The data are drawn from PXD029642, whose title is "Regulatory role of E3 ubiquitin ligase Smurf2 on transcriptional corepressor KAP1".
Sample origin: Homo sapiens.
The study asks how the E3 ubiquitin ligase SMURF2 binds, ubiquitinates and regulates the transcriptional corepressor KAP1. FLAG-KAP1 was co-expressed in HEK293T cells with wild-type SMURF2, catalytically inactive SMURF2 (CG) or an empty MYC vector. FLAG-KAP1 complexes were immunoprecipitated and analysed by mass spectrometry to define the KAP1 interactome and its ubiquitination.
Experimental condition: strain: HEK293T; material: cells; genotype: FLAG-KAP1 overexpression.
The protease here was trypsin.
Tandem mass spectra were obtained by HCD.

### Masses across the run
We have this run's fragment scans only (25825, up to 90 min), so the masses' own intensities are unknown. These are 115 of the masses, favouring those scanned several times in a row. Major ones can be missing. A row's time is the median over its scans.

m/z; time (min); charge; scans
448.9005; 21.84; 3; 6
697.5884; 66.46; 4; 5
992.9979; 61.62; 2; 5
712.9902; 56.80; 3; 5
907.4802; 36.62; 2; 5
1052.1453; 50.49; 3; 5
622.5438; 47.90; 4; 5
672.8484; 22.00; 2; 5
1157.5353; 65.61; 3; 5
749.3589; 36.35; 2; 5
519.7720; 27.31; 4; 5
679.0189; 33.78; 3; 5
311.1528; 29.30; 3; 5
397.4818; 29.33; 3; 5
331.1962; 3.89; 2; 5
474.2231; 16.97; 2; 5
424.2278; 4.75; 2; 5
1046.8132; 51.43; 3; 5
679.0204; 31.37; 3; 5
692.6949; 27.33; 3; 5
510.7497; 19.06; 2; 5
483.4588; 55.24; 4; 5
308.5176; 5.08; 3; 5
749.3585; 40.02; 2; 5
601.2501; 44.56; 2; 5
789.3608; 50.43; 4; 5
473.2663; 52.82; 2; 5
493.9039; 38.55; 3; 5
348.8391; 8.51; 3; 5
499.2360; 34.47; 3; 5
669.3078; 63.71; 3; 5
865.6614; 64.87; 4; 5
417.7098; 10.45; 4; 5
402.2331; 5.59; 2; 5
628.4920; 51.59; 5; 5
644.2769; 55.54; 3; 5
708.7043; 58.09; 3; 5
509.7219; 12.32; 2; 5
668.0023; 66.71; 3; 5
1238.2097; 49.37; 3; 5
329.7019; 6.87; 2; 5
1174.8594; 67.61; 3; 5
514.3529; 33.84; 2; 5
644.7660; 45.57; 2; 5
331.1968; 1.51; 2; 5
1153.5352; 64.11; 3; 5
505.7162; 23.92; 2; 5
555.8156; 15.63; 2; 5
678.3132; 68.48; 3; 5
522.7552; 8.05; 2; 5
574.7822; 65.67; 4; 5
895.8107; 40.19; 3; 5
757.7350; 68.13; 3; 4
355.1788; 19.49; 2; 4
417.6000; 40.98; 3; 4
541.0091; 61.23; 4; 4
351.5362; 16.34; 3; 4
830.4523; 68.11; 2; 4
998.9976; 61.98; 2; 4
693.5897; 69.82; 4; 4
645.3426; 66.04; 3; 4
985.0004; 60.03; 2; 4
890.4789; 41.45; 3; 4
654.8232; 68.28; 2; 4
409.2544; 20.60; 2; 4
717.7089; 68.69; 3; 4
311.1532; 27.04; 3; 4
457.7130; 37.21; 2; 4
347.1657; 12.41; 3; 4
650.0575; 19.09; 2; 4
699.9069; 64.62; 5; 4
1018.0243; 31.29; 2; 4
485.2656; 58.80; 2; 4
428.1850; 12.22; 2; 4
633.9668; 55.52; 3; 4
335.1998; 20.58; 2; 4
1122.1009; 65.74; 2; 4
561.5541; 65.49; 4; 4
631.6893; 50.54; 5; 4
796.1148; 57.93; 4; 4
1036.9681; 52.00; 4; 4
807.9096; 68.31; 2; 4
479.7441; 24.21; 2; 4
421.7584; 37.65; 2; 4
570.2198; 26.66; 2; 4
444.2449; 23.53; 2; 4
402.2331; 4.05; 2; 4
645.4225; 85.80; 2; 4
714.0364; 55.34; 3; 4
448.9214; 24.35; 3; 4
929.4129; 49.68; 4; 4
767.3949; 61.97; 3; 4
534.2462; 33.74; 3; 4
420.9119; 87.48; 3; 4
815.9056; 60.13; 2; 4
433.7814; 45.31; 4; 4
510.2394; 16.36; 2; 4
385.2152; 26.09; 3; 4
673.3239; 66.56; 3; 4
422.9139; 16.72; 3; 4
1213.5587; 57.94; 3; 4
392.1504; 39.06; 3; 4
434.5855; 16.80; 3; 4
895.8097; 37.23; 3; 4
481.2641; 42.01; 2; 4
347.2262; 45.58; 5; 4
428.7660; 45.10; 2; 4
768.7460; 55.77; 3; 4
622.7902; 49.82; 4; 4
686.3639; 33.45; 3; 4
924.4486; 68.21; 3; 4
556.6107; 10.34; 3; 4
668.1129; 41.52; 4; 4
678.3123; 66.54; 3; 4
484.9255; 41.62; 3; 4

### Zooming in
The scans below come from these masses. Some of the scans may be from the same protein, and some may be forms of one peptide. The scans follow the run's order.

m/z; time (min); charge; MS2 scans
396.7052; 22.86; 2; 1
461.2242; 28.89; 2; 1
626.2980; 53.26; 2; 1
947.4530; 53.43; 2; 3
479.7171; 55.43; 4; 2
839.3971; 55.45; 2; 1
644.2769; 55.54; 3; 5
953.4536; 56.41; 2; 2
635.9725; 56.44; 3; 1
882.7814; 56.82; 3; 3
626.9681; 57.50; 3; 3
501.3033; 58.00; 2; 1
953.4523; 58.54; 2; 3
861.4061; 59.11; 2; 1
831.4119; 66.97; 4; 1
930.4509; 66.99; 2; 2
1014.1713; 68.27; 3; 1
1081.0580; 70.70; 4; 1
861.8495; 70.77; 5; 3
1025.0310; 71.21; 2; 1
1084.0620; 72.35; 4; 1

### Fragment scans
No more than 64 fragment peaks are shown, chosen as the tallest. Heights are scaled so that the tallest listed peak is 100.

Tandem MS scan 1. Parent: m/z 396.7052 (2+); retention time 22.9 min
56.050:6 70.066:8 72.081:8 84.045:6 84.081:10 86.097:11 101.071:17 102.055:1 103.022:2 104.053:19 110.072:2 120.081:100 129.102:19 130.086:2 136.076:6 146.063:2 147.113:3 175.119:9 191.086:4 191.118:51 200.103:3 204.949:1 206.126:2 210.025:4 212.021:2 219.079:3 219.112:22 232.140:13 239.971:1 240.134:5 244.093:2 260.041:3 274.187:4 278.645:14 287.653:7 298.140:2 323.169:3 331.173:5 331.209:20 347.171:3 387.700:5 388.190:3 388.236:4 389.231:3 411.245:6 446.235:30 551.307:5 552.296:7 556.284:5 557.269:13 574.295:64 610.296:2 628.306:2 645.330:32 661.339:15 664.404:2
Labelled peaks: {"120.081": "immonium F", "574.295": "y5", "191.118": "a2", "645.330": "y6", "446.235": "y4", "219.112": "b2", "331.209": "y3", "101.071": "immonium Q", "278.645": "y5-H2O^2", "232.140": "y2", "557.269": "y5-NH3", "175.119": "y1", "72.081": "immonium V", "287.653": "y5^2", "84.045": "immonium Q-NH3", "556.284": "y5-H2O", "387.700": "precursor-H2O^2", "200.103": "AQ internal", "323.169": "y6^2", "388.190": "precursor-NH3^2", "347.171": "b3", "244.093": "QD internal", "628.306": "y6-NH3"}
Best match: FAQDVGR (0.99)
From: Transcription intermediary factor 1-beta (TRIM28, Q13263)

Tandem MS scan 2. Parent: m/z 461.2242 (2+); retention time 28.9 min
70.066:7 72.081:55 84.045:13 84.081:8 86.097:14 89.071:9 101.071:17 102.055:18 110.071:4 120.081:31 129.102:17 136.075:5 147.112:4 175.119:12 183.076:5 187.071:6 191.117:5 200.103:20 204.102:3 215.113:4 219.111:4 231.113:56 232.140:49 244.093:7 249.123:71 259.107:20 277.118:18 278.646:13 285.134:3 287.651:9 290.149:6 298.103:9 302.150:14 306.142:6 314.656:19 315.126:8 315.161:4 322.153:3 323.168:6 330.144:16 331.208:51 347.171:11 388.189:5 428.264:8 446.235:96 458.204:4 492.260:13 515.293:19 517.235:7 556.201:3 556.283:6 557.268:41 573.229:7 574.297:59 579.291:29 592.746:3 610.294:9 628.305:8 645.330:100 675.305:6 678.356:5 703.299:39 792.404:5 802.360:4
Against scan 1, the neutral mass is about 129.04 Da heavier. Shared peaks include scan 1's y1, y2, y3, y4, y5, y5^2, y6 and y6^2.
Labelled peaks: {"645.330": "y6", "446.235": "y4", "249.123": "a2", "574.297": "y5", "72.081": "immonium V", "331.208": "y3", "232.140": "y2", "557.268": "y5-NH3", "120.081": "immonium F", "259.107": "b2-H2O", "200.103": "AQ internal", "314.656": "y6-NH3^2", "277.118": "b2", "102.055": "a1", "101.071": "immonium Q", "330.144": "b3-H2O", "84.045": "immonium E-H2O", "278.646": "y5-H2O^2", "175.119": "y1", "347.171": "FAQ internal", "287.651": "y5^2", "628.305": "y6-NH3", "573.229": "b5-H2O", "244.093": "QD internal", "323.168": "y6^2", "556.283": "y5-H2O", "191.117": "FA-CO internal", "388.189": "y7-NH3^2", "792.404": "y7", "219.111": "FA internal", "215.113": "y2-NH3", "458.204": "b4-H2O"}
Best match: EFAQDVGR (0.99)
From: Transcription intermediary factor 1-beta (TRIM28, Q13263)

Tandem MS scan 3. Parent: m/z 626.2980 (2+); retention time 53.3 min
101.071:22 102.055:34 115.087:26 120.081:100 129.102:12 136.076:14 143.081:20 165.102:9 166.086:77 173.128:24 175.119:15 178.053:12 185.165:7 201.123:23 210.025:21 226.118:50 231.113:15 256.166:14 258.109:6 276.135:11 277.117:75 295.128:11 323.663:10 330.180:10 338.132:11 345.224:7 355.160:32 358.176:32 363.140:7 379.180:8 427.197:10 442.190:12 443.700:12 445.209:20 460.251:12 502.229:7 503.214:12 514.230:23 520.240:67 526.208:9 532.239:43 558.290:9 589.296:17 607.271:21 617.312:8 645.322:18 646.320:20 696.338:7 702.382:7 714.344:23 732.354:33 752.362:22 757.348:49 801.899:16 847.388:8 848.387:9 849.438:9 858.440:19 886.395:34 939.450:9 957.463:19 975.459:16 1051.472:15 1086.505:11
Labelled peaks: {"120.081": "immonium F", "166.086": "y1", "277.117": "y2-H2O", "520.240": "y4", "226.118": "PQ internal", "532.239": "PPYSS internal", "102.055": "immonium E", "732.354": "b7", "355.160": "PQE internal", "358.176": "PPY internal", "173.128": "a2", "714.344": "b7-H2O", "201.123": "b2", "101.071": "immonium Q", "607.271": "y5", "445.209": "SPPY internal", "957.463": "b9", "645.322": "b6", "1051.472": "y9", "136.076": "immonium Y", "503.214": "y4-NH3", "442.190": "SPQE internal", "338.132": "YSS internal", "295.128": "y2", "1086.505": "b10", "939.450": "b9-H2O", "558.290": "b5", "502.229": "y4-H2O", "258.109": "QE internal"}
Best match: LSPPYSSPQEF (0.99)
From: Transcription intermediary factor 1-beta (TRIM28, Q13263)

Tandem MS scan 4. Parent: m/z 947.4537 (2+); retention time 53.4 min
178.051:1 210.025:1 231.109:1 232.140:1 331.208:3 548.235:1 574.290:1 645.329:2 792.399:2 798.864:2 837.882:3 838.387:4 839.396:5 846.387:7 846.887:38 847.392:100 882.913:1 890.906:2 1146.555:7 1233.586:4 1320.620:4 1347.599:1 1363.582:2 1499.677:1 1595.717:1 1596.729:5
Labelled peaks: {"847.392": "y15^2", "1146.555": "y10", "1596.729": "y14", "1233.586": "y11", "838.387": "y15-H2O^2", "1320.620": "b12", "331.208": "y3", "798.864": "y14^2", "890.906": "y16^2", "645.329": "y6", "792.399": "y7", "232.140": "y2", "574.290": "b5", "548.235": "PP[Oxidation]YSS internal"}
Best match: LSPP[Oxidation]YSSPQEFAQDVGR (0.50); or another sequence or form (0.50)
From: Transcription intermediary factor 1-beta (TRIM28, Q13263), if the peptide is right

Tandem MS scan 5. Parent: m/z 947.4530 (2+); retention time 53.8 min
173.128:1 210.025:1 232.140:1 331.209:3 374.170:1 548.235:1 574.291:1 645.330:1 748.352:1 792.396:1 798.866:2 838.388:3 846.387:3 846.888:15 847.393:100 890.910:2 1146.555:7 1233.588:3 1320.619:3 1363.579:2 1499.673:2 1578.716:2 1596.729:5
Labelled peaks: {"847.393": "y15^2", "1146.555": "y10", "1596.729": "y14", "1320.619": "b12", "1233.588": "y11", "331.209": "y3", "838.388": "y15-H2O^2", "798.866": "y14^2", "890.910": "y16^2", "1578.716": "y14-H2O", "792.396": "y7", "574.291": "b5", "548.235": "PP[Oxidation]YSS internal", "374.170": "PP[Oxidation]Y internal", "173.128": "a2", "645.330": "y6", "232.140": "y2", "748.352": "b7"}
Best match: LSPP[Oxidation]YSSPQEFAQDVGR (0.50); or another sequence or form (0.50)
From: Transcription intermediary factor 1-beta (TRIM28, Q13263), if the peptide is right

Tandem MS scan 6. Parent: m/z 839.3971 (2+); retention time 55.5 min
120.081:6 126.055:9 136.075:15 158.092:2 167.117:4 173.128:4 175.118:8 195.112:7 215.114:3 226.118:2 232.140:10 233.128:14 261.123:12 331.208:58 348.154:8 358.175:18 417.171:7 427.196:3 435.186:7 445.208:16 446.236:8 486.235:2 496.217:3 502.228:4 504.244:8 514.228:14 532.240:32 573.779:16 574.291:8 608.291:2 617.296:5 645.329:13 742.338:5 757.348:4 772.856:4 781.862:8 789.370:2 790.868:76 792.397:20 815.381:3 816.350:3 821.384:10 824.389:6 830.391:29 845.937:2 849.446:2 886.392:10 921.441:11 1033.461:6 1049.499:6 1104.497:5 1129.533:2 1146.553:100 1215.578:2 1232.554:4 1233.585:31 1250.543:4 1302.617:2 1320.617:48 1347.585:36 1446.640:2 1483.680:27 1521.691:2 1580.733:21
Compared with scan 2, this peptide measures about 756.35 Da heavier. Shared peaks include scan 2's y1, y2, y3, y4, y5, y6 and y7. Shifted by that mass: scan 2's b2 to 1033.461 (b9 here).
Labelled peaks: {"1146.553": "y10", "790.868": "y14^2", "331.208": "y3", "1320.617": "y12", "1347.585": "b12", "532.240": "b5", "1233.585": "y11", "830.391": "precursor-H2O^2", "1483.680": "y13", "1580.733": "y14", "792.397": "y7", "358.175": "b3", "445.208": "b4", "573.779": "y10^2", "136.075": "immonium Y", "514.228": "b5-H2O", "233.128": "PY-CO internal", "645.329": "y6", "261.123": "PY internal", "921.441": "y8", "886.392": "b8", "232.140": "y2", "574.291": "y5", "504.244": "a5", "348.154": "PYS internal", "781.862": "y14-H2O^2", "446.236": "y4", "175.118": "y1", "195.112": "b2", "435.186": "PYSS internal", "120.081": "immonium F", "1049.499": "y9", "1033.461": "b9", "617.296": "y11^2", "742.338": "y13^2", "1104.497": "b10", "167.117": "a2", "757.348": "b7", "1232.554": "b11", "502.228": "PQEF internal", "215.114": "y2-NH3", "427.196": "b4-H2O", "1215.578": "y11-H2O", "1129.533": "y10-NH3", "158.092": "y1-NH3", "1446.640": "b13", "226.118": "PQ internal", "608.291": "y11-H2O^2"}
Best match: PPYSSPQEFAQDVGR (0.99)
From: Transcription intermediary factor 1-beta (TRIM28, Q13263)

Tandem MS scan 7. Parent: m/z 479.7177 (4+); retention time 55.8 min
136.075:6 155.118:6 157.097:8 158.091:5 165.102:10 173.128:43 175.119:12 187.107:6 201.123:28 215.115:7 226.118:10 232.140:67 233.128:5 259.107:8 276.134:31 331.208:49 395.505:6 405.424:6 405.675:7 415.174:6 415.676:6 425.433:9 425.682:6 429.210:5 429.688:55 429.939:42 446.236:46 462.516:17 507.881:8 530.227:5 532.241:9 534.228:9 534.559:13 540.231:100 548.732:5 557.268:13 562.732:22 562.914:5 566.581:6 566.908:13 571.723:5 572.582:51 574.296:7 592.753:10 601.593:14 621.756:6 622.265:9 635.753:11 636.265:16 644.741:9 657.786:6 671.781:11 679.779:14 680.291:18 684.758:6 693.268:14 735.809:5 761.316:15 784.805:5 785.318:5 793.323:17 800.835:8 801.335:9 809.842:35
Against scan 6, the neutral mass is about 238.06 Da heavier. Shared peaks include scan 6's y1, y2, y3, y4 and y5.
Labelled peaks: {"232.140": "y2", "429.688": "y15^4", "331.208": "y3", "446.236": "y4", "173.128": "a2", "429.939": "y15^4 13C", "809.842": "y14^2", "201.123": "b2", "636.265": "y11^2", "761.316": "y13^2", "679.779": "y12^2", "557.268": "y5-NH3", "175.119": "y1", "592.753": "y10^2", "532.241": "PPYSS internal", "801.335": "y14-NH3^2", "800.835": "y14-H2O^2", "215.115": "y2-NH3", "405.675": "y14^4 13C", "574.296": "y5", "405.424": "y14^4", "136.075": "immonium Y", "158.091": "y1-NH3", "429.210": "y4-NH3"}
Best match: LSPPYSSPQEFAQDVGR, carrying a calcium ion in place of two protons (+37.947 Da) at an undetermined site (0.90)
From: Transcription intermediary factor 1-beta (TRIM28, Q13263)

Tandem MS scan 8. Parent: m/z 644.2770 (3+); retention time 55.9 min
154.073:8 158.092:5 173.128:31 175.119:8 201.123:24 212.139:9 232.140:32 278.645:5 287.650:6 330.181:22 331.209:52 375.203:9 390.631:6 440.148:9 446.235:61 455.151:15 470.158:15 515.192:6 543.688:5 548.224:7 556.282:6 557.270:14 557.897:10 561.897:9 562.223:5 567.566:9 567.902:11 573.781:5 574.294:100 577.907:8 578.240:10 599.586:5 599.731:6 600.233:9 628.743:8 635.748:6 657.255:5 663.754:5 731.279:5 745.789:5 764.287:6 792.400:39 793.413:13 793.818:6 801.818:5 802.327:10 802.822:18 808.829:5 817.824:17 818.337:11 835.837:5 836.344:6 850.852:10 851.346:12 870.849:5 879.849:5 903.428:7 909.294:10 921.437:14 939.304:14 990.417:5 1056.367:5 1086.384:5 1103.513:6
Compared with scan 7, this peptide measures about 14.97 Da heavier. The peaks in common include scan 7's b2, y1, y2, y3, y4 and y5. Shifted by that mass, divided by the ion's charge: that scan's y10^2 to 600.233.
Labelled peaks: {"574.294": "y5", "446.235": "y4", "331.209": "y3", "792.400": "y7", "232.140": "y2", "173.128": "a2", "201.123": "b2", "557.270": "y5-NH3", "600.233": "y10^2", "175.119": "y1", "287.650": "y5^2", "556.282": "y5-H2O", "278.645": "y5-H2O^2", "158.092": "y1-NH3"}
Best match: LSPPYSSPQEFAQDVGR with an iron(III) ion in place of three protons (+52.911 Da); the site is not settled (0.90)
From: Transcription intermediary factor 1-beta (TRIM28, Q13263)

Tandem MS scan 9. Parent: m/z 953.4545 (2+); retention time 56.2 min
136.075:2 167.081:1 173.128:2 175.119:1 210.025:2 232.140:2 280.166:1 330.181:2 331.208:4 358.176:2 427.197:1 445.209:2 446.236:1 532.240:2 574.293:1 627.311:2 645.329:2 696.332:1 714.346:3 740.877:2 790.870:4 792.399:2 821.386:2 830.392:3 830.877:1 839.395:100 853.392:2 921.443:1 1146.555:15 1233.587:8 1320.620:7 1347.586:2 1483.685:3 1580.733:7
Against scan 7, the neutral mass is about 9.95 Da lighter. The peaks in common include scan 7's y1, y2, y3, y4 and y5.
Labelled peaks: {"839.395": "y15^2", "1146.555": "y10", "1233.587": "y11", "1580.733": "y14", "1320.620": "y12", "790.870": "y14^2", "331.208": "y3", "830.392": "y15-H2O^2", "1483.685": "y13", "358.176": "PPY internal", "792.399": "y7", "645.329": "y6", "232.140": "y2", "532.240": "PPYSS internal", "445.209": "SPPY internal", "136.075": "immonium Y", "446.236": "y4", "921.443": "y8", "574.293": "y5", "175.119": "y1", "830.877": "y15-NH3^2"}
Best match: [Formyl]-LSPPYSSPQEFAQDVGR (0.55); or LS[Formyl]PPYSSPQEFAQDVGR (0.35)
The peaks do not settle the modification site.
From: Transcription intermediary factor 1-beta (TRIM28, Q13263)

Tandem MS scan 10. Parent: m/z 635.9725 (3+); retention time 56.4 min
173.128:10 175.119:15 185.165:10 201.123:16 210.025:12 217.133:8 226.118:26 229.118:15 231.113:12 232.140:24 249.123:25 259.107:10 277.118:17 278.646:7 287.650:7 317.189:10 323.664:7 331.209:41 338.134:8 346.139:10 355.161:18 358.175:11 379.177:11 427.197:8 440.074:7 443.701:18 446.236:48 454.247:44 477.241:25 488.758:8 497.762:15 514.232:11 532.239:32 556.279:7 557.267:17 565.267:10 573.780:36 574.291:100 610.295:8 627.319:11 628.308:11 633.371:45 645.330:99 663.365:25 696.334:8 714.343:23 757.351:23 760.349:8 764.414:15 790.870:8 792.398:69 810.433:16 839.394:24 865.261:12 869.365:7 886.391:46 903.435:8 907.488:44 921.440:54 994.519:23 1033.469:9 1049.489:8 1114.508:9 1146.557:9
Labelled peaks: {"574.291": "y5", "645.330": "y6", "792.398": "y7", "921.440": "y8", "446.236": "y4", "331.209": "y3", "573.780": "y10^2", "532.239": "PPYSS internal", "226.118": "PQ internal", "249.123": "EF-CO internal", "839.394": "y15^2", "232.140": "y2", "355.161": "PQE internal", "557.267": "y5-NH3", "277.118": "EF internal", "201.123": "a2", "175.119": "y1", "229.118": "b2", "627.319": "y6-H2O", "628.308": "y6-NH3", "358.175": "PPY internal", "259.107": "EF-H2O internal", "565.267": "y10-NH3^2", "1114.508": "b10", "1146.557": "y10", "760.349": "b7", "338.134": "YSS internal", "903.435": "y8-H2O", "790.870": "y14^2", "1049.489": "y9", "278.646": "y5-H2O^2", "556.279": "y5-H2O", "287.650": "y5^2"}
Best match: LS[Formyl]PPYSSPQEFAQDVGR (0.40); or [Formyl]-LSPPYSSPQEFAQDVGR (0.40); or another sequence or form (0.20)
The peaks do not settle the modification site.
From: Transcription intermediary factor 1-beta (TRIM28, Q13263)

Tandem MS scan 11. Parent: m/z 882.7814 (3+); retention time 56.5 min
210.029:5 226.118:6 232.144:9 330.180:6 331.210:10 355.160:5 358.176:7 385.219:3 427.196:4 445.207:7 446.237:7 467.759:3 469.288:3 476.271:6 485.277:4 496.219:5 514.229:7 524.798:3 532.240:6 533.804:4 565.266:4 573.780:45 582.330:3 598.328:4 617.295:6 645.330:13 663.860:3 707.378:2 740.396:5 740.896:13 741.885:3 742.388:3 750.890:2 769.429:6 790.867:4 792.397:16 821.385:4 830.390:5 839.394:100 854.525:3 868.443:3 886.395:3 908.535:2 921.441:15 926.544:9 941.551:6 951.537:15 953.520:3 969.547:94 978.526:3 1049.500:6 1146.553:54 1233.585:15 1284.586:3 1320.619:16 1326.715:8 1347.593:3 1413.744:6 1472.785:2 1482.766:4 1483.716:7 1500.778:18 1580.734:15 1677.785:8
Compared with scan 6, this peptide measures about 968.54 Da heavier. Recurring here: that scan's y9, y10, y10^2, y11, y11^2, y12, y14 and y14^2. Moved by the same mass: scan 6's b3 to 1326.715 (b11 here), b4 to 1413.744 (b12 here), b5 to 1500.778 (b13 here).
Labelled peaks: {"839.394": "y15^2", "969.547": "b8", "1146.553": "y10", "573.780": "y10^2", "1500.778": "b13", "792.397": "y7", "1320.619": "y12", "951.537": "b8-H2O", "921.441": "y8", "1233.585": "y11", "1580.734": "y14", "645.330": "y6", "331.210": "y3", "1326.715": "b11", "1677.785": "y15", "358.176": "PPY internal", "446.237": "y4", "445.207": "SPPY internal", "617.295": "y11^2", "769.429": "b6", "476.271": "b8-H2O^2", "226.118": "PQ internal", "1413.744": "b12", "532.240": "PPYSS internal", "1049.500": "y9", "941.551": "a8", "830.390": "y15-H2O^2", "355.160": "PQE internal", "598.328": "b5", "485.277": "b8^2", "1482.766": "b13-H2O", "533.804": "b9^2", "790.867": "y14^2", "565.266": "y10-NH3^2", "524.798": "b9-H2O^2", "582.330": "b10^2", "742.388": "b13-H2O^2 13C", "385.219": "b6^2", "741.885": "b13-H2O^2", "663.860": "b11^2", "469.288": "b4", "750.890": "b13^2", "707.378": "b12^2", "1472.785": "a13"}
Best match: ARLQEK[Carbamyl]LSPPYSSPQEFAQDVGR (0.90)
From: Transcription intermediary factor 1-beta (TRIM28, Q13263)

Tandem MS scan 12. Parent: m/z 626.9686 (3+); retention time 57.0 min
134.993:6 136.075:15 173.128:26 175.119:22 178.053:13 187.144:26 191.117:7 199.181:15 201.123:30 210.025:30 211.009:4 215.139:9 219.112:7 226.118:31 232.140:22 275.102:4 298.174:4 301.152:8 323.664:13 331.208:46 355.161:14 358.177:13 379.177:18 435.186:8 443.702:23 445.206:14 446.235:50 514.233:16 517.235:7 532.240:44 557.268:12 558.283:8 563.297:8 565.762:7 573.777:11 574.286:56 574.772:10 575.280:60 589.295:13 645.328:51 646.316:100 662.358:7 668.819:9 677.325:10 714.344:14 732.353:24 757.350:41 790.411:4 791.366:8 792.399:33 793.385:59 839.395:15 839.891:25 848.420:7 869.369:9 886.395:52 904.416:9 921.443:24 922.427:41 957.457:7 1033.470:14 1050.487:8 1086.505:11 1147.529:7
Relative to scan 7, the neutral mass is about 36.96 Da lighter. Shared peaks include that scan's b2, y1, y2, y3 and y4. Moved by the same mass, divided by the ion's charge: that scan's y14^2 to 791.366.
Labelled peaks: {"646.316": "y6", "575.280": "y5", "793.385": "y7", "645.328": "b6", "446.235": "y4", "331.208": "y3", "532.240": "PPYSS internal", "922.427": "y8", "226.118": "PQ internal", "201.123": "b2", "173.128": "a2", "839.891": "y15^2", "732.353": "b7", "175.119": "y1", "232.140": "y2", "136.075": "immonium Y", "445.206": "SPPY internal", "1033.470": "y9-NH3", "355.161": "PQE internal", "714.344": "b7-H2O", "323.664": "y6^2", "358.177": "PPY internal", "557.268": "y5-H2O", "1086.505": "b10", "904.416": "y8-H2O", "1050.487": "y9", "791.366": "y14^2", "558.283": "b5", "435.186": "PYSS internal", "219.112": "FA internal", "191.117": "FA-CO internal", "565.762": "y10-NH3^2", "517.235": "y9-NH3^2", "957.457": "b9", "1147.529": "y10", "298.174": "b3"}
Best match: LSPPYSSPQEFAQ[Deamidated]DVGR (0.98)
From: Transcription intermediary factor 1-beta (TRIM28, Q13263)

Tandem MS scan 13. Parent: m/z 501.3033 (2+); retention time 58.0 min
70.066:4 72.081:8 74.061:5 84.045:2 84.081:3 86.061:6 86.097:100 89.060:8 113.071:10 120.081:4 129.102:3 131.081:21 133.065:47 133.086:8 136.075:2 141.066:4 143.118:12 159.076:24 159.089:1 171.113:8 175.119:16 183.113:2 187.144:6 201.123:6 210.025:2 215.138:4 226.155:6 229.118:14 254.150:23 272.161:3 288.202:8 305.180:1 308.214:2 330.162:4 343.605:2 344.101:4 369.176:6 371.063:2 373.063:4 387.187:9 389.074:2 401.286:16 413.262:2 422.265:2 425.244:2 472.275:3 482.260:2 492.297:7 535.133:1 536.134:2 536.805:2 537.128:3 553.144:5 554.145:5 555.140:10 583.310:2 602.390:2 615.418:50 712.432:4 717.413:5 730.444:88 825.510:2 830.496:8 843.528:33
Labelled peaks: {"86.097": "immonium L/I", "730.444": "y6", "615.418": "y5", "843.528": "y7", "159.076": "b2", "254.150": "b3-H2O", "131.081": "a2", "401.286": "y3", "175.119": "y1", "229.118": "LD internal", "387.187": "b4", "288.202": "y2", "492.297": "precursor-H2O^2", "201.123": "LD-CO internal", "369.176": "b4-H2O", "187.144": "TL-CO internal", "74.061": "immonium T", "330.162": "TLD internal", "141.066": "b2-H2O", "215.138": "TL internal", "712.432": "y6-H2O", "272.161": "b3", "482.260": "b5-H2O", "422.265": "y7^2", "413.262": "y7-H2O^2", "583.310": "b6-H2O", "825.510": "y7-H2O", "308.214": "y5^2"}
Best match: GTLDLTLIR (0.99)
From: Transcription intermediary factor 1-beta (TRIM28, Q13263)

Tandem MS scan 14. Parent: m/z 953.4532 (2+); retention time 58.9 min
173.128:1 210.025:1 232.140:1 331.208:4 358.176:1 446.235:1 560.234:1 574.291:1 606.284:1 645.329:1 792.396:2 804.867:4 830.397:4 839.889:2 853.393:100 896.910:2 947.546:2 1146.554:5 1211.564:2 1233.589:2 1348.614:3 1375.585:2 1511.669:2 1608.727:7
Relative to scan 7, the neutral mass is about 9.95 Da lighter. Recurring here: scan 7's y2, y3, y4 and y5. Shifted by that mass, divided by the ion's charge: scan 7's y14^2 to 804.867.
Labelled peaks: {"853.393": "y15^2", "1608.727": "y14", "1146.554": "y10", "331.208": "y3", "804.867": "y14^2", "1348.614": "y12", "896.910": "y16^2", "1233.589": "y11", "792.396": "y7", "1511.669": "y13", "358.176": "PPY internal", "232.140": "y2", "560.234": "PPYS[Formyl]S internal", "645.329": "y6", "173.128": "a2", "446.235": "y4", "574.291": "y5"}
Best match: LSPPYS[Formyl]SPQEFAQDVGR (0.85); or another sequence or form (0.15)
From: Transcription intermediary factor 1-beta (TRIM28, Q13263)

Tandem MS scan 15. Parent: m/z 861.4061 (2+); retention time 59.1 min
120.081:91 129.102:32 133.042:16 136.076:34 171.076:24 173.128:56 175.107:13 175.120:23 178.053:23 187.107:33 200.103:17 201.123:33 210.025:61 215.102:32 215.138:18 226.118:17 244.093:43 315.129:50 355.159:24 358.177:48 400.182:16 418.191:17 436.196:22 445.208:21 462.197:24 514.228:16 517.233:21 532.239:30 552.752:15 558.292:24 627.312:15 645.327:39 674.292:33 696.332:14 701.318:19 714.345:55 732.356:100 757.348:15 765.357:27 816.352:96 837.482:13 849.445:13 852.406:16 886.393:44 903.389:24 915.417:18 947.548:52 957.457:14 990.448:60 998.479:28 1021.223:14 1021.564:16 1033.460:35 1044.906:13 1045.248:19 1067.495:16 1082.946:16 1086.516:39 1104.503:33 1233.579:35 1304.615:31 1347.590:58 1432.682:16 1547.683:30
Relative to scan 3, this peptide measures about 470.22 Da heavier. The peaks in common include scan 3's b2, b5, b6, b7, b9 and b10. Shifted by that mass: scan 3's y4 to 990.448 (y9 here).
Labelled peaks: {"732.356": "b7", "120.081": "immonium F", "990.448": "y9", "173.128": "a2", "714.345": "b7-H2O", "315.129": "AQD internal", "358.177": "PPY internal", "1086.516": "b10", "645.327": "b6", "1233.579": "b11", "136.076": "immonium Y", "201.123": "b2", "1304.615": "b12", "532.239": "PPYSS internal", "1547.683": "b14", "558.292": "b5", "462.197": "FAQD internal", "355.159": "PQE internal", "445.208": "SPPY internal", "418.191": "y4", "400.182": "y4-H2O", "852.406": "precursor-H2O^2", "1432.682": "b13", "627.312": "b6-H2O", "957.457": "b9", "175.107": "y2"}
Best match: LSPPYSSPQEFAQDVG (0.99)
From: Transcription intermediary factor 1-beta (TRIM28, Q13263)

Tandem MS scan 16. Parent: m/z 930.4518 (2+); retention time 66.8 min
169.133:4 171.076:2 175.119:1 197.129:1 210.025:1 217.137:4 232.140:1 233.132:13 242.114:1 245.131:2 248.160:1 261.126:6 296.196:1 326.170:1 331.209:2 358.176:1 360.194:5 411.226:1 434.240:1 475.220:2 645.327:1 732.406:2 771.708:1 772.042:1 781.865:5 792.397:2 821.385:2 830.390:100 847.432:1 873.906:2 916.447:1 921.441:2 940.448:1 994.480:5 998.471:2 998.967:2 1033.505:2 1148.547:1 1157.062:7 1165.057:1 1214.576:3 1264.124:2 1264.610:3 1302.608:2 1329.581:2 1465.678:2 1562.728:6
Labelled peaks: {"830.390": "y15^2", "1562.728": "y14", "781.865": "y14^2", "1302.608": "y12", "331.209": "y3", "921.441": "y8", "873.906": "y16^2", "1465.678": "y13", "821.385": "y15-H2O^2", "792.397": "y7", "175.119": "y1", "645.327": "y6", "358.176": "PPY internal", "232.140": "y2"}
Best match: LSPPYS[Dehydrated]SPQEFAQDVGR (0.45); or LSPPYSS[Dehydrated]PQEFAQDVGR (0.40); or another sequence or form (0.15)
The peaks do not settle the modification site.
From: Transcription intermediary factor 1-beta (TRIM28, Q13263)

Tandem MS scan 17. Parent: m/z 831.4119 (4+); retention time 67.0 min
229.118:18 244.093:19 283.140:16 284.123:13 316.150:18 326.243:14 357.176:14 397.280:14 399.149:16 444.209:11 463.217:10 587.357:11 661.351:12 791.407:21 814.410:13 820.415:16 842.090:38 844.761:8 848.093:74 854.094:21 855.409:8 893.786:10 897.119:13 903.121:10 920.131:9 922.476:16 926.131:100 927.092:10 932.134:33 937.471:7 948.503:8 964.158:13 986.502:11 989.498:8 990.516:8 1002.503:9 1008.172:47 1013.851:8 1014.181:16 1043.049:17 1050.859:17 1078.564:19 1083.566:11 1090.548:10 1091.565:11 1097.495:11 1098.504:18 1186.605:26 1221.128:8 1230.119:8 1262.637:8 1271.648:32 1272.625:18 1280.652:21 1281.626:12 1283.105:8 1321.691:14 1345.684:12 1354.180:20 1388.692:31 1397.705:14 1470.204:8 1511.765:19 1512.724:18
Labelled peaks: {"1008.172": "b26^3", "932.134": "b24^3", "1271.648": "b22-H2O^2", "1388.692": "b24-H2O^2", "1186.605": "b20^2", "854.094": "b22^3", "791.407": "b20^3", "1280.652": "b22^2", "1354.180": "b23^2", "1078.564": "b18^2", "1511.765": "b26^2", "244.093": "DQ internal", "316.150": "SLD internal", "229.118": "LD internal", "1050.859": "b27^3", "1043.049": "b17^2", "922.476": "b15^2", "283.140": "y3-H2O", "820.415": "b21^3", "399.149": "y4-NH3", "1397.705": "b24^2", "397.280": "b4", "326.243": "b3", "357.176": "LDQ internal", "284.123": "y3-NH3", "1345.684": "b23-NH3^2", "986.502": "b16^2", "1083.566": "b9", "444.209": "SLDQ internal", "463.217": "FSLD internal", "903.121": "b23^3", "1230.119": "b21^2", "1221.128": "b21-H2O^2"}
Best match: VLLALFC[Carbamidomethyl]HEPC[Carbamidomethyl]RPLHQLATDSTFSLDQPG (0.99)
From: Transcription intermediary factor 1-beta (TRIM28, Q13263)

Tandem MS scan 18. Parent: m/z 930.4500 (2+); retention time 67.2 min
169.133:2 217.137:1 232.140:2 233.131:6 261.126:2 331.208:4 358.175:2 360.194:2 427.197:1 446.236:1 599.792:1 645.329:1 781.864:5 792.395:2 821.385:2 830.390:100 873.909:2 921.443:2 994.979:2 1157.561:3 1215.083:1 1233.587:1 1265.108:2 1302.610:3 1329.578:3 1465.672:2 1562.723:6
Relative to scan 12, this peptide measures about 19.00 Da lighter. Recurring here: scan 12's y2, y3 and y4. Shifted by that mass, divided by the ion's charge: that scan's y14^2 to 781.864, y15^2 to 830.390.
Labelled peaks: {"830.390": "y15^2", "1562.723": "y14", "781.864": "y14^2", "331.208": "y3", "1302.610": "y12", "1465.672": "y13", "232.140": "y2", "792.395": "y7", "873.909": "y16^2", "821.385": "y15-H2O^2", "358.175": "PPY internal", "921.443": "y8", "645.329": "y6", "446.236": "y4", "1233.587": "y11", "427.197": "PPYS[Dehydrated] internal"}
Best match: LSPPYS[Dehydrated]SPQEFAQDVGR (0.85); or another sequence or form (0.15)
From: Transcription intermediary factor 1-beta (TRIM28, Q13263)

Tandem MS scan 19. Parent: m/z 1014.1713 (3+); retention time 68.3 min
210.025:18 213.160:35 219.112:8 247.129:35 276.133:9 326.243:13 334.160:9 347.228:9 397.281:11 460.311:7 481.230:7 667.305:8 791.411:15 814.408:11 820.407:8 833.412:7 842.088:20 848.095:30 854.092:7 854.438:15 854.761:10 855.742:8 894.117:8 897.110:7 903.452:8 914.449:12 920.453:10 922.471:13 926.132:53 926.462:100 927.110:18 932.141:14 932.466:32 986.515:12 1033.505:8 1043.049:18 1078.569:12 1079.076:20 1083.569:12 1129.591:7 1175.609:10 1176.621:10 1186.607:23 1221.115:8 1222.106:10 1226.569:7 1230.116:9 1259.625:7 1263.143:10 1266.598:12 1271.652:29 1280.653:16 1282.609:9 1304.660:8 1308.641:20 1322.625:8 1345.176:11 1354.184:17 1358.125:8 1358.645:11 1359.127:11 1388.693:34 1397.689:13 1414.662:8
Relative to scan 17, the neutral mass is about 282.13 Da lighter. Recurring here: scan 17's b16^2, b17^2, b18^2, b20^2, b21^2, b22^2, b23^2 and b24^2.
Labelled peaks: {"213.160": "b2", "247.129": "y2", "1388.693": "b24-H2O^2", "1271.652": "b22-H2O^2", "1186.607": "b20^2", "1079.076": "b18^2 13C", "1043.049": "b17^2", "1354.184": "b23^2", "1280.653": "b22^2", "1397.689": "b24^2", "922.471": "b15^2", "326.243": "b3", "986.515": "b16^2", "1083.569": "b9", "1078.569": "b18^2", "397.281": "b4", "1345.176": "b23-H2O^2", "334.160": "y3", "1230.116": "b21^2", "1221.115": "b21-H2O^2", "1322.625": "y22^2", "1358.125": "y23^2", "1414.662": "y24^2", "481.230": "y4"}
Best match: VLLALFC[Carbamidomethyl]HEPC[Carbamidomethyl]RPLHQLATDSTFSLD (0.99)
From: Transcription intermediary factor 1-beta (TRIM28, Q13263)

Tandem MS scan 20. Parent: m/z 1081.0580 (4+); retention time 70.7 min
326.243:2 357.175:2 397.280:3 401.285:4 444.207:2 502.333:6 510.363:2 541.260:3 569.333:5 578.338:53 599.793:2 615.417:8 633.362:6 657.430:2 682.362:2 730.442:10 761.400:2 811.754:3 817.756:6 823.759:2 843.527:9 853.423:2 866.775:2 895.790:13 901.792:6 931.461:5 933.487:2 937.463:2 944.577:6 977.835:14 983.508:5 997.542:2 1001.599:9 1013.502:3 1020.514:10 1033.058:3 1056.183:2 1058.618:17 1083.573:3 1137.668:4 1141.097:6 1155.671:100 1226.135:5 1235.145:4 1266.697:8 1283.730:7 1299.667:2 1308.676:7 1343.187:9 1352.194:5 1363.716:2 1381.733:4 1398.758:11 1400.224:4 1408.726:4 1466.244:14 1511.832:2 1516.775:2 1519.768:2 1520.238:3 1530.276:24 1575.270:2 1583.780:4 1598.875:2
Labelled peaks: {"1155.671": "y11", "578.338": "y11^2", "1058.618": "y10", "1398.758": "y13", "730.442": "y6", "843.527": "y7", "1001.599": "y9", "1266.697": "y12-NH3", "615.417": "y5", "1283.730": "y12", "502.333": "y4", "633.362": "y12-H2O^2", "944.577": "y8", "569.333": "y11-H2O^2", "1137.668": "y11-H2O", "1381.733": "y13-NH3", "401.285": "y3", "1583.780": "b27^2", "397.280": "b4", "1013.502": "b26^3", "1083.573": "b9", "541.260": "PGGTLD internal", "937.463": "b24^3", "1575.270": "b27-NH3^2", "326.243": "b3", "510.363": "b5", "1299.667": "y24-NH3^2", "1056.183": "b27^3", "444.207": "SLDQ internal", "1598.875": "y15", "357.175": "LDQ internal", "657.430": "b6", "1511.832": "y14"}
Best match: VLLALFC[Carbamidomethyl]HEPC[Carbamidomethyl]RPLH[Oxidation]QLATDSTFSLDQPGGTLDLTLIR (0.15); or VLLALFC[Carbamidomethyl]HEP[Oxidation]C[Carbamidomethyl]RPLHQLATDSTFSLDQPGGTLDLTLIR (0.05); or VLLALFC[Carbamidomethyl]HEPC[Carbamidomethyl]RP[Oxidation]LHQLATDSTFSLDQPGGTLDLTLIR (0.05); or VLLALFC[Carbamidomethyl]H[Oxidation]EPC[Carbamidomethyl]RPLHQLATDSTFSLDQPGGTLDLTLIR (0.05); or another sequence or form (0.70)
The peaks do not settle the modification site.
From: Transcription intermediary factor 1-beta (TRIM28, Q13263), if the peptide is right

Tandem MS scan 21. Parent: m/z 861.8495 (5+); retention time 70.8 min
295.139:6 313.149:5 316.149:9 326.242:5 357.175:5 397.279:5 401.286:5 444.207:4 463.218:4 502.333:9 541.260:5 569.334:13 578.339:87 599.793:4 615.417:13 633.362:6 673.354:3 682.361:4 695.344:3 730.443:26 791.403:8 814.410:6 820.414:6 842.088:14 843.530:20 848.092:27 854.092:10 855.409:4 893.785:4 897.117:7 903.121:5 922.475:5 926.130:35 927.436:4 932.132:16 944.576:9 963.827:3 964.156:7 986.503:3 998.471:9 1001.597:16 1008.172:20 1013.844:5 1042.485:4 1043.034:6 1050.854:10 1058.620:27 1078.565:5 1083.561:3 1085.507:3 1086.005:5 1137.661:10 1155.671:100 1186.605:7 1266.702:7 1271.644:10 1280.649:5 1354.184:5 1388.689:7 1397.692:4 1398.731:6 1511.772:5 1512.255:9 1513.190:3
Against scan 17, the neutral mass is about 982.59 Da heavier. The peaks in common include scan 17's b22^2, b22^3, b23^2, b23^3, b24^2, b24^3, b26^3 and b27^3.
Labelled peaks: {"1155.671": "y11", "578.339": "y11^2", "1058.620": "y10", "730.443": "y6", "843.530": "y7", "1008.172": "b26^3", "932.132": "b24^3", "1001.597": "y9", "615.417": "y5", "569.334": "y11-H2O^2", "1137.661": "y11-H2O", "1050.854": "b27^3", "1271.644": "b22-H2O^2", "854.092": "b22^3", "502.333": "y4", "944.576": "y8", "316.149": "SLD internal", "791.403": "b20^3", "1388.689": "b24-H2O^2", "1266.702": "y12-NH3", "1186.605": "b20^2", "633.362": "y12-H2O^2", "820.414": "b21^3", "1043.034": "b17^2", "401.286": "y3", "1280.649": "b22^2", "1078.565": "b18^2", "397.279": "b4", "541.260": "PGGTLD internal", "903.121": "b23^3", "357.175": "LDQ internal", "326.242": "b3", "922.475": "b15^2", "313.149": "PGGT internal", "1354.184": "b23^2", "463.218": "FSLD internal", "444.207": "SLDQ internal", "1397.692": "b24^2", "986.503": "b16^2", "1083.561": "b9"}
Best match: VLLALFC[Carbamidomethyl]HEPC[Carbamidomethyl]RPLHQLATDSTFSLDQPGGTLDLTLIR (0.99)
From: Transcription intermediary factor 1-beta (TRIM28, Q13263)

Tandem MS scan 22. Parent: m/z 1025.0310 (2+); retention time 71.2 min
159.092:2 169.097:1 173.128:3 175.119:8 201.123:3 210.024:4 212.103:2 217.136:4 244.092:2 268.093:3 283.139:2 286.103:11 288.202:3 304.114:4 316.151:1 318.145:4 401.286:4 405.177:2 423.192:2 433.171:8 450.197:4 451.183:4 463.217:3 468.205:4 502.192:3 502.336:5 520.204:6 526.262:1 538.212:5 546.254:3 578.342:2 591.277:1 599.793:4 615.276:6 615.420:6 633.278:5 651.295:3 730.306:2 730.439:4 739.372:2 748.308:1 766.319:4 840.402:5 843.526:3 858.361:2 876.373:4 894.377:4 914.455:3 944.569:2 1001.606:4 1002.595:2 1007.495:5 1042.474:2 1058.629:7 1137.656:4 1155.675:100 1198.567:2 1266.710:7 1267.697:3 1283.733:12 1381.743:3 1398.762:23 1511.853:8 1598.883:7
Against scan 13, this peptide measures about 1047.46 Da heavier. Recurring here: that scan's y1, y2, y3, y5, y6 and y7.
Labelled peaks: {"1155.675": "y11", "1398.762": "y13", "1283.733": "y12", "286.103": "b3-H2O", "175.119": "y1", "1511.853": "y14", "433.171": "b4-H2O", "1266.710": "y12-NH3", "1598.883": "y15", "1058.629": "y10", "615.420": "y5", "520.204": "b5-H2O", "633.278": "b6-H2O", "502.336": "y4", "538.212": "b5", "1001.606": "y9", "894.377": "b8", "766.319": "b7", "1137.656": "y11-H2O", "876.373": "b8-H2O", "451.183": "b4", "304.114": "b3", "401.286": "y3", "730.439": "y6", "201.123": "SL internal", "1381.743": "y13-NH3", "843.526": "y7", "651.295": "b6", "463.217": "FSLD internal", "173.128": "SL-CO internal", "288.202": "y2", "212.103": "PGG internal", "944.569": "y8", "244.092": "DQ internal", "283.139": "QPG internal", "578.342": "y11^2", "316.151": "SLD internal", "748.308": "b7-H2O"}
Best match: DSTFSLDQPGGTLDLTLIR (0.99)
From: Transcription intermediary factor 1-beta (TRIM28, Q13263)

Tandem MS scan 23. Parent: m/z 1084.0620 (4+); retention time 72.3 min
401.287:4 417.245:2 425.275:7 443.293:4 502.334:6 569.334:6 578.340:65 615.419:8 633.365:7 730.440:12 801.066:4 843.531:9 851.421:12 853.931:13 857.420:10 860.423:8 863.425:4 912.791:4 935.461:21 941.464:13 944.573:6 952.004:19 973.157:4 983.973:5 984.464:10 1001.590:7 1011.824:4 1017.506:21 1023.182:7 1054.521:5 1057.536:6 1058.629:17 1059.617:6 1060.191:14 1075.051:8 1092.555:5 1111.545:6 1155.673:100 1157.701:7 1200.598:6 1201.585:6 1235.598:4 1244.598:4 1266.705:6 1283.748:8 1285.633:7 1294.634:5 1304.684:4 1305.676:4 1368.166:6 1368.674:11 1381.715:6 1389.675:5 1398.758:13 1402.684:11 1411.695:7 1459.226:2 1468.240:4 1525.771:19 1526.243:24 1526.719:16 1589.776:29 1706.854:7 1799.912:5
Labelled peaks: {"1155.673": "y11", "578.340": "y11^2", "1589.776": "b27^2", "1017.506": "b26^3", "1525.771": "b26^2", "1058.629": "y10", "1060.191": "b27^3", "1398.758": "y13", "941.464": "b24^3", "730.440": "y6", "1368.674": "b23^2 13C", "1402.684": "b24-H2O^2", "843.531": "y7", "615.419": "y5", "1283.748": "y12", "633.365": "y12-H2O^2", "1411.695": "b24^2", "425.275": "b4", "1001.590": "y9", "1285.633": "b22-H2O^2", "502.334": "y4", "1200.598": "b20^2", "1266.705": "y12-NH3", "1368.166": "b23^2", "1381.715": "y13-NH3", "944.573": "y8", "1111.545": "b9", "569.334": "y11-H2O^2", "1294.634": "b22^2", "1092.555": "b18^2", "863.425": "b22^3", "401.287": "y3", "1468.240": "b25^2", "1235.598": "b21-NH3^2", "1459.226": "b25-H2O^2"}
Best match: [Formyl]-VLLALFC[Carbamidomethyl]HEPC[Carbamidomethyl]RPLHQLATDSTFSLDQPGGTLDLTLIR (0.30); or another sequence or form (0.70)
From: Transcription intermediary factor 1-beta (TRIM28, Q13263), if the peptide is right

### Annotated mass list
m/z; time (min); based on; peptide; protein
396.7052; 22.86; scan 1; FAQDVGR; TRIM28
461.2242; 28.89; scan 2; EFAQDVGR; TRIM28
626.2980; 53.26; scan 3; LSPPYSSPQEF; TRIM28
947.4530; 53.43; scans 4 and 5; LSPP[Oxidation]YSSPQEFAQDVGR (only a guess); TRIM28, if the peptide is right
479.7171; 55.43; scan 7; LSPPYSSPQEFAQDVGR + a calcium ion in place of two protons (+37.947 Da) (site open); TRIM28
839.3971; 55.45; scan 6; PPYSSPQEFAQDVGR; TRIM28
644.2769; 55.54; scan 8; LSPPYSSPQEFAQDVGR with an iron(III) ion in place of three protons (+52.911 Da) (unlocalised); TRIM28
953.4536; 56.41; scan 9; [Formyl]-LSPPYSSPQEFAQDVGR (site uncertain); TRIM28
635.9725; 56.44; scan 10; LS[Formyl]PPYSSPQEFAQDVGR (site uncertain); TRIM28
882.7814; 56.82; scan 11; ARLQEK[Carbamyl]LSPPYSSPQEFAQDVGR; TRIM28
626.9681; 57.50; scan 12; LSPPYSSPQEFAQ[Deamidated]DVGR; TRIM28
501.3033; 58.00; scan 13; GTLDLTLIR; TRIM28
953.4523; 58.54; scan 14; LSPPYS[Formyl]SPQEFAQDVGR; TRIM28
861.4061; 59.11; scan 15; LSPPYSSPQEFAQDVG; TRIM28
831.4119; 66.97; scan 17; VLLALFC[Carbamidomethyl]HEPC[Carbamidomethyl]RPLHQLATDSTFSLDQPG; TRIM28
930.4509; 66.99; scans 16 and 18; LSPPYS[Dehydrated]SPQEFAQDVGR; TRIM28
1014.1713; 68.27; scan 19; VLLALFC[Carbamidomethyl]HEPC[Carbamidomethyl]RPLHQLATDSTFSLD; TRIM28
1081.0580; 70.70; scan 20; VLLALFC[Carbamidomethyl]HEPC[Carbamidomethyl]RPLH[Oxidation]QLATDSTFSLDQPGGTLDLTLIR (only a guess); TRIM28, if the peptide is right
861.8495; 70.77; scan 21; VLLALFC[Carbamidomethyl]HEPC[Carbamidomethyl]RPLHQLATDSTFSLDQPGGTLDLTLIR; TRIM28
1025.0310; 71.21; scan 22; DSTFSLDQPGGTLDLTLIR; TRIM28
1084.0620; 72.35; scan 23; [Formyl]-VLLALFC[Carbamidomethyl]HEPC[Carbamidomethyl]RPLHQLATDSTFSLDQPGGTLDLTLIR (only a guess); TRIM28, if the peptide is right

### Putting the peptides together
- Scans 1, 2, 3, 6, 7, 8, 9, 10, 11, 12, 13, 14, 15, 16, 17, 18, 19, 21 and 22: 12 peptides of Transcription intermediary factor 1-beta (TRIM28, Q13263). These scans cover residues 707-767 of its 835 residues. Scans 4, 5, 20 and 23 may belong here too.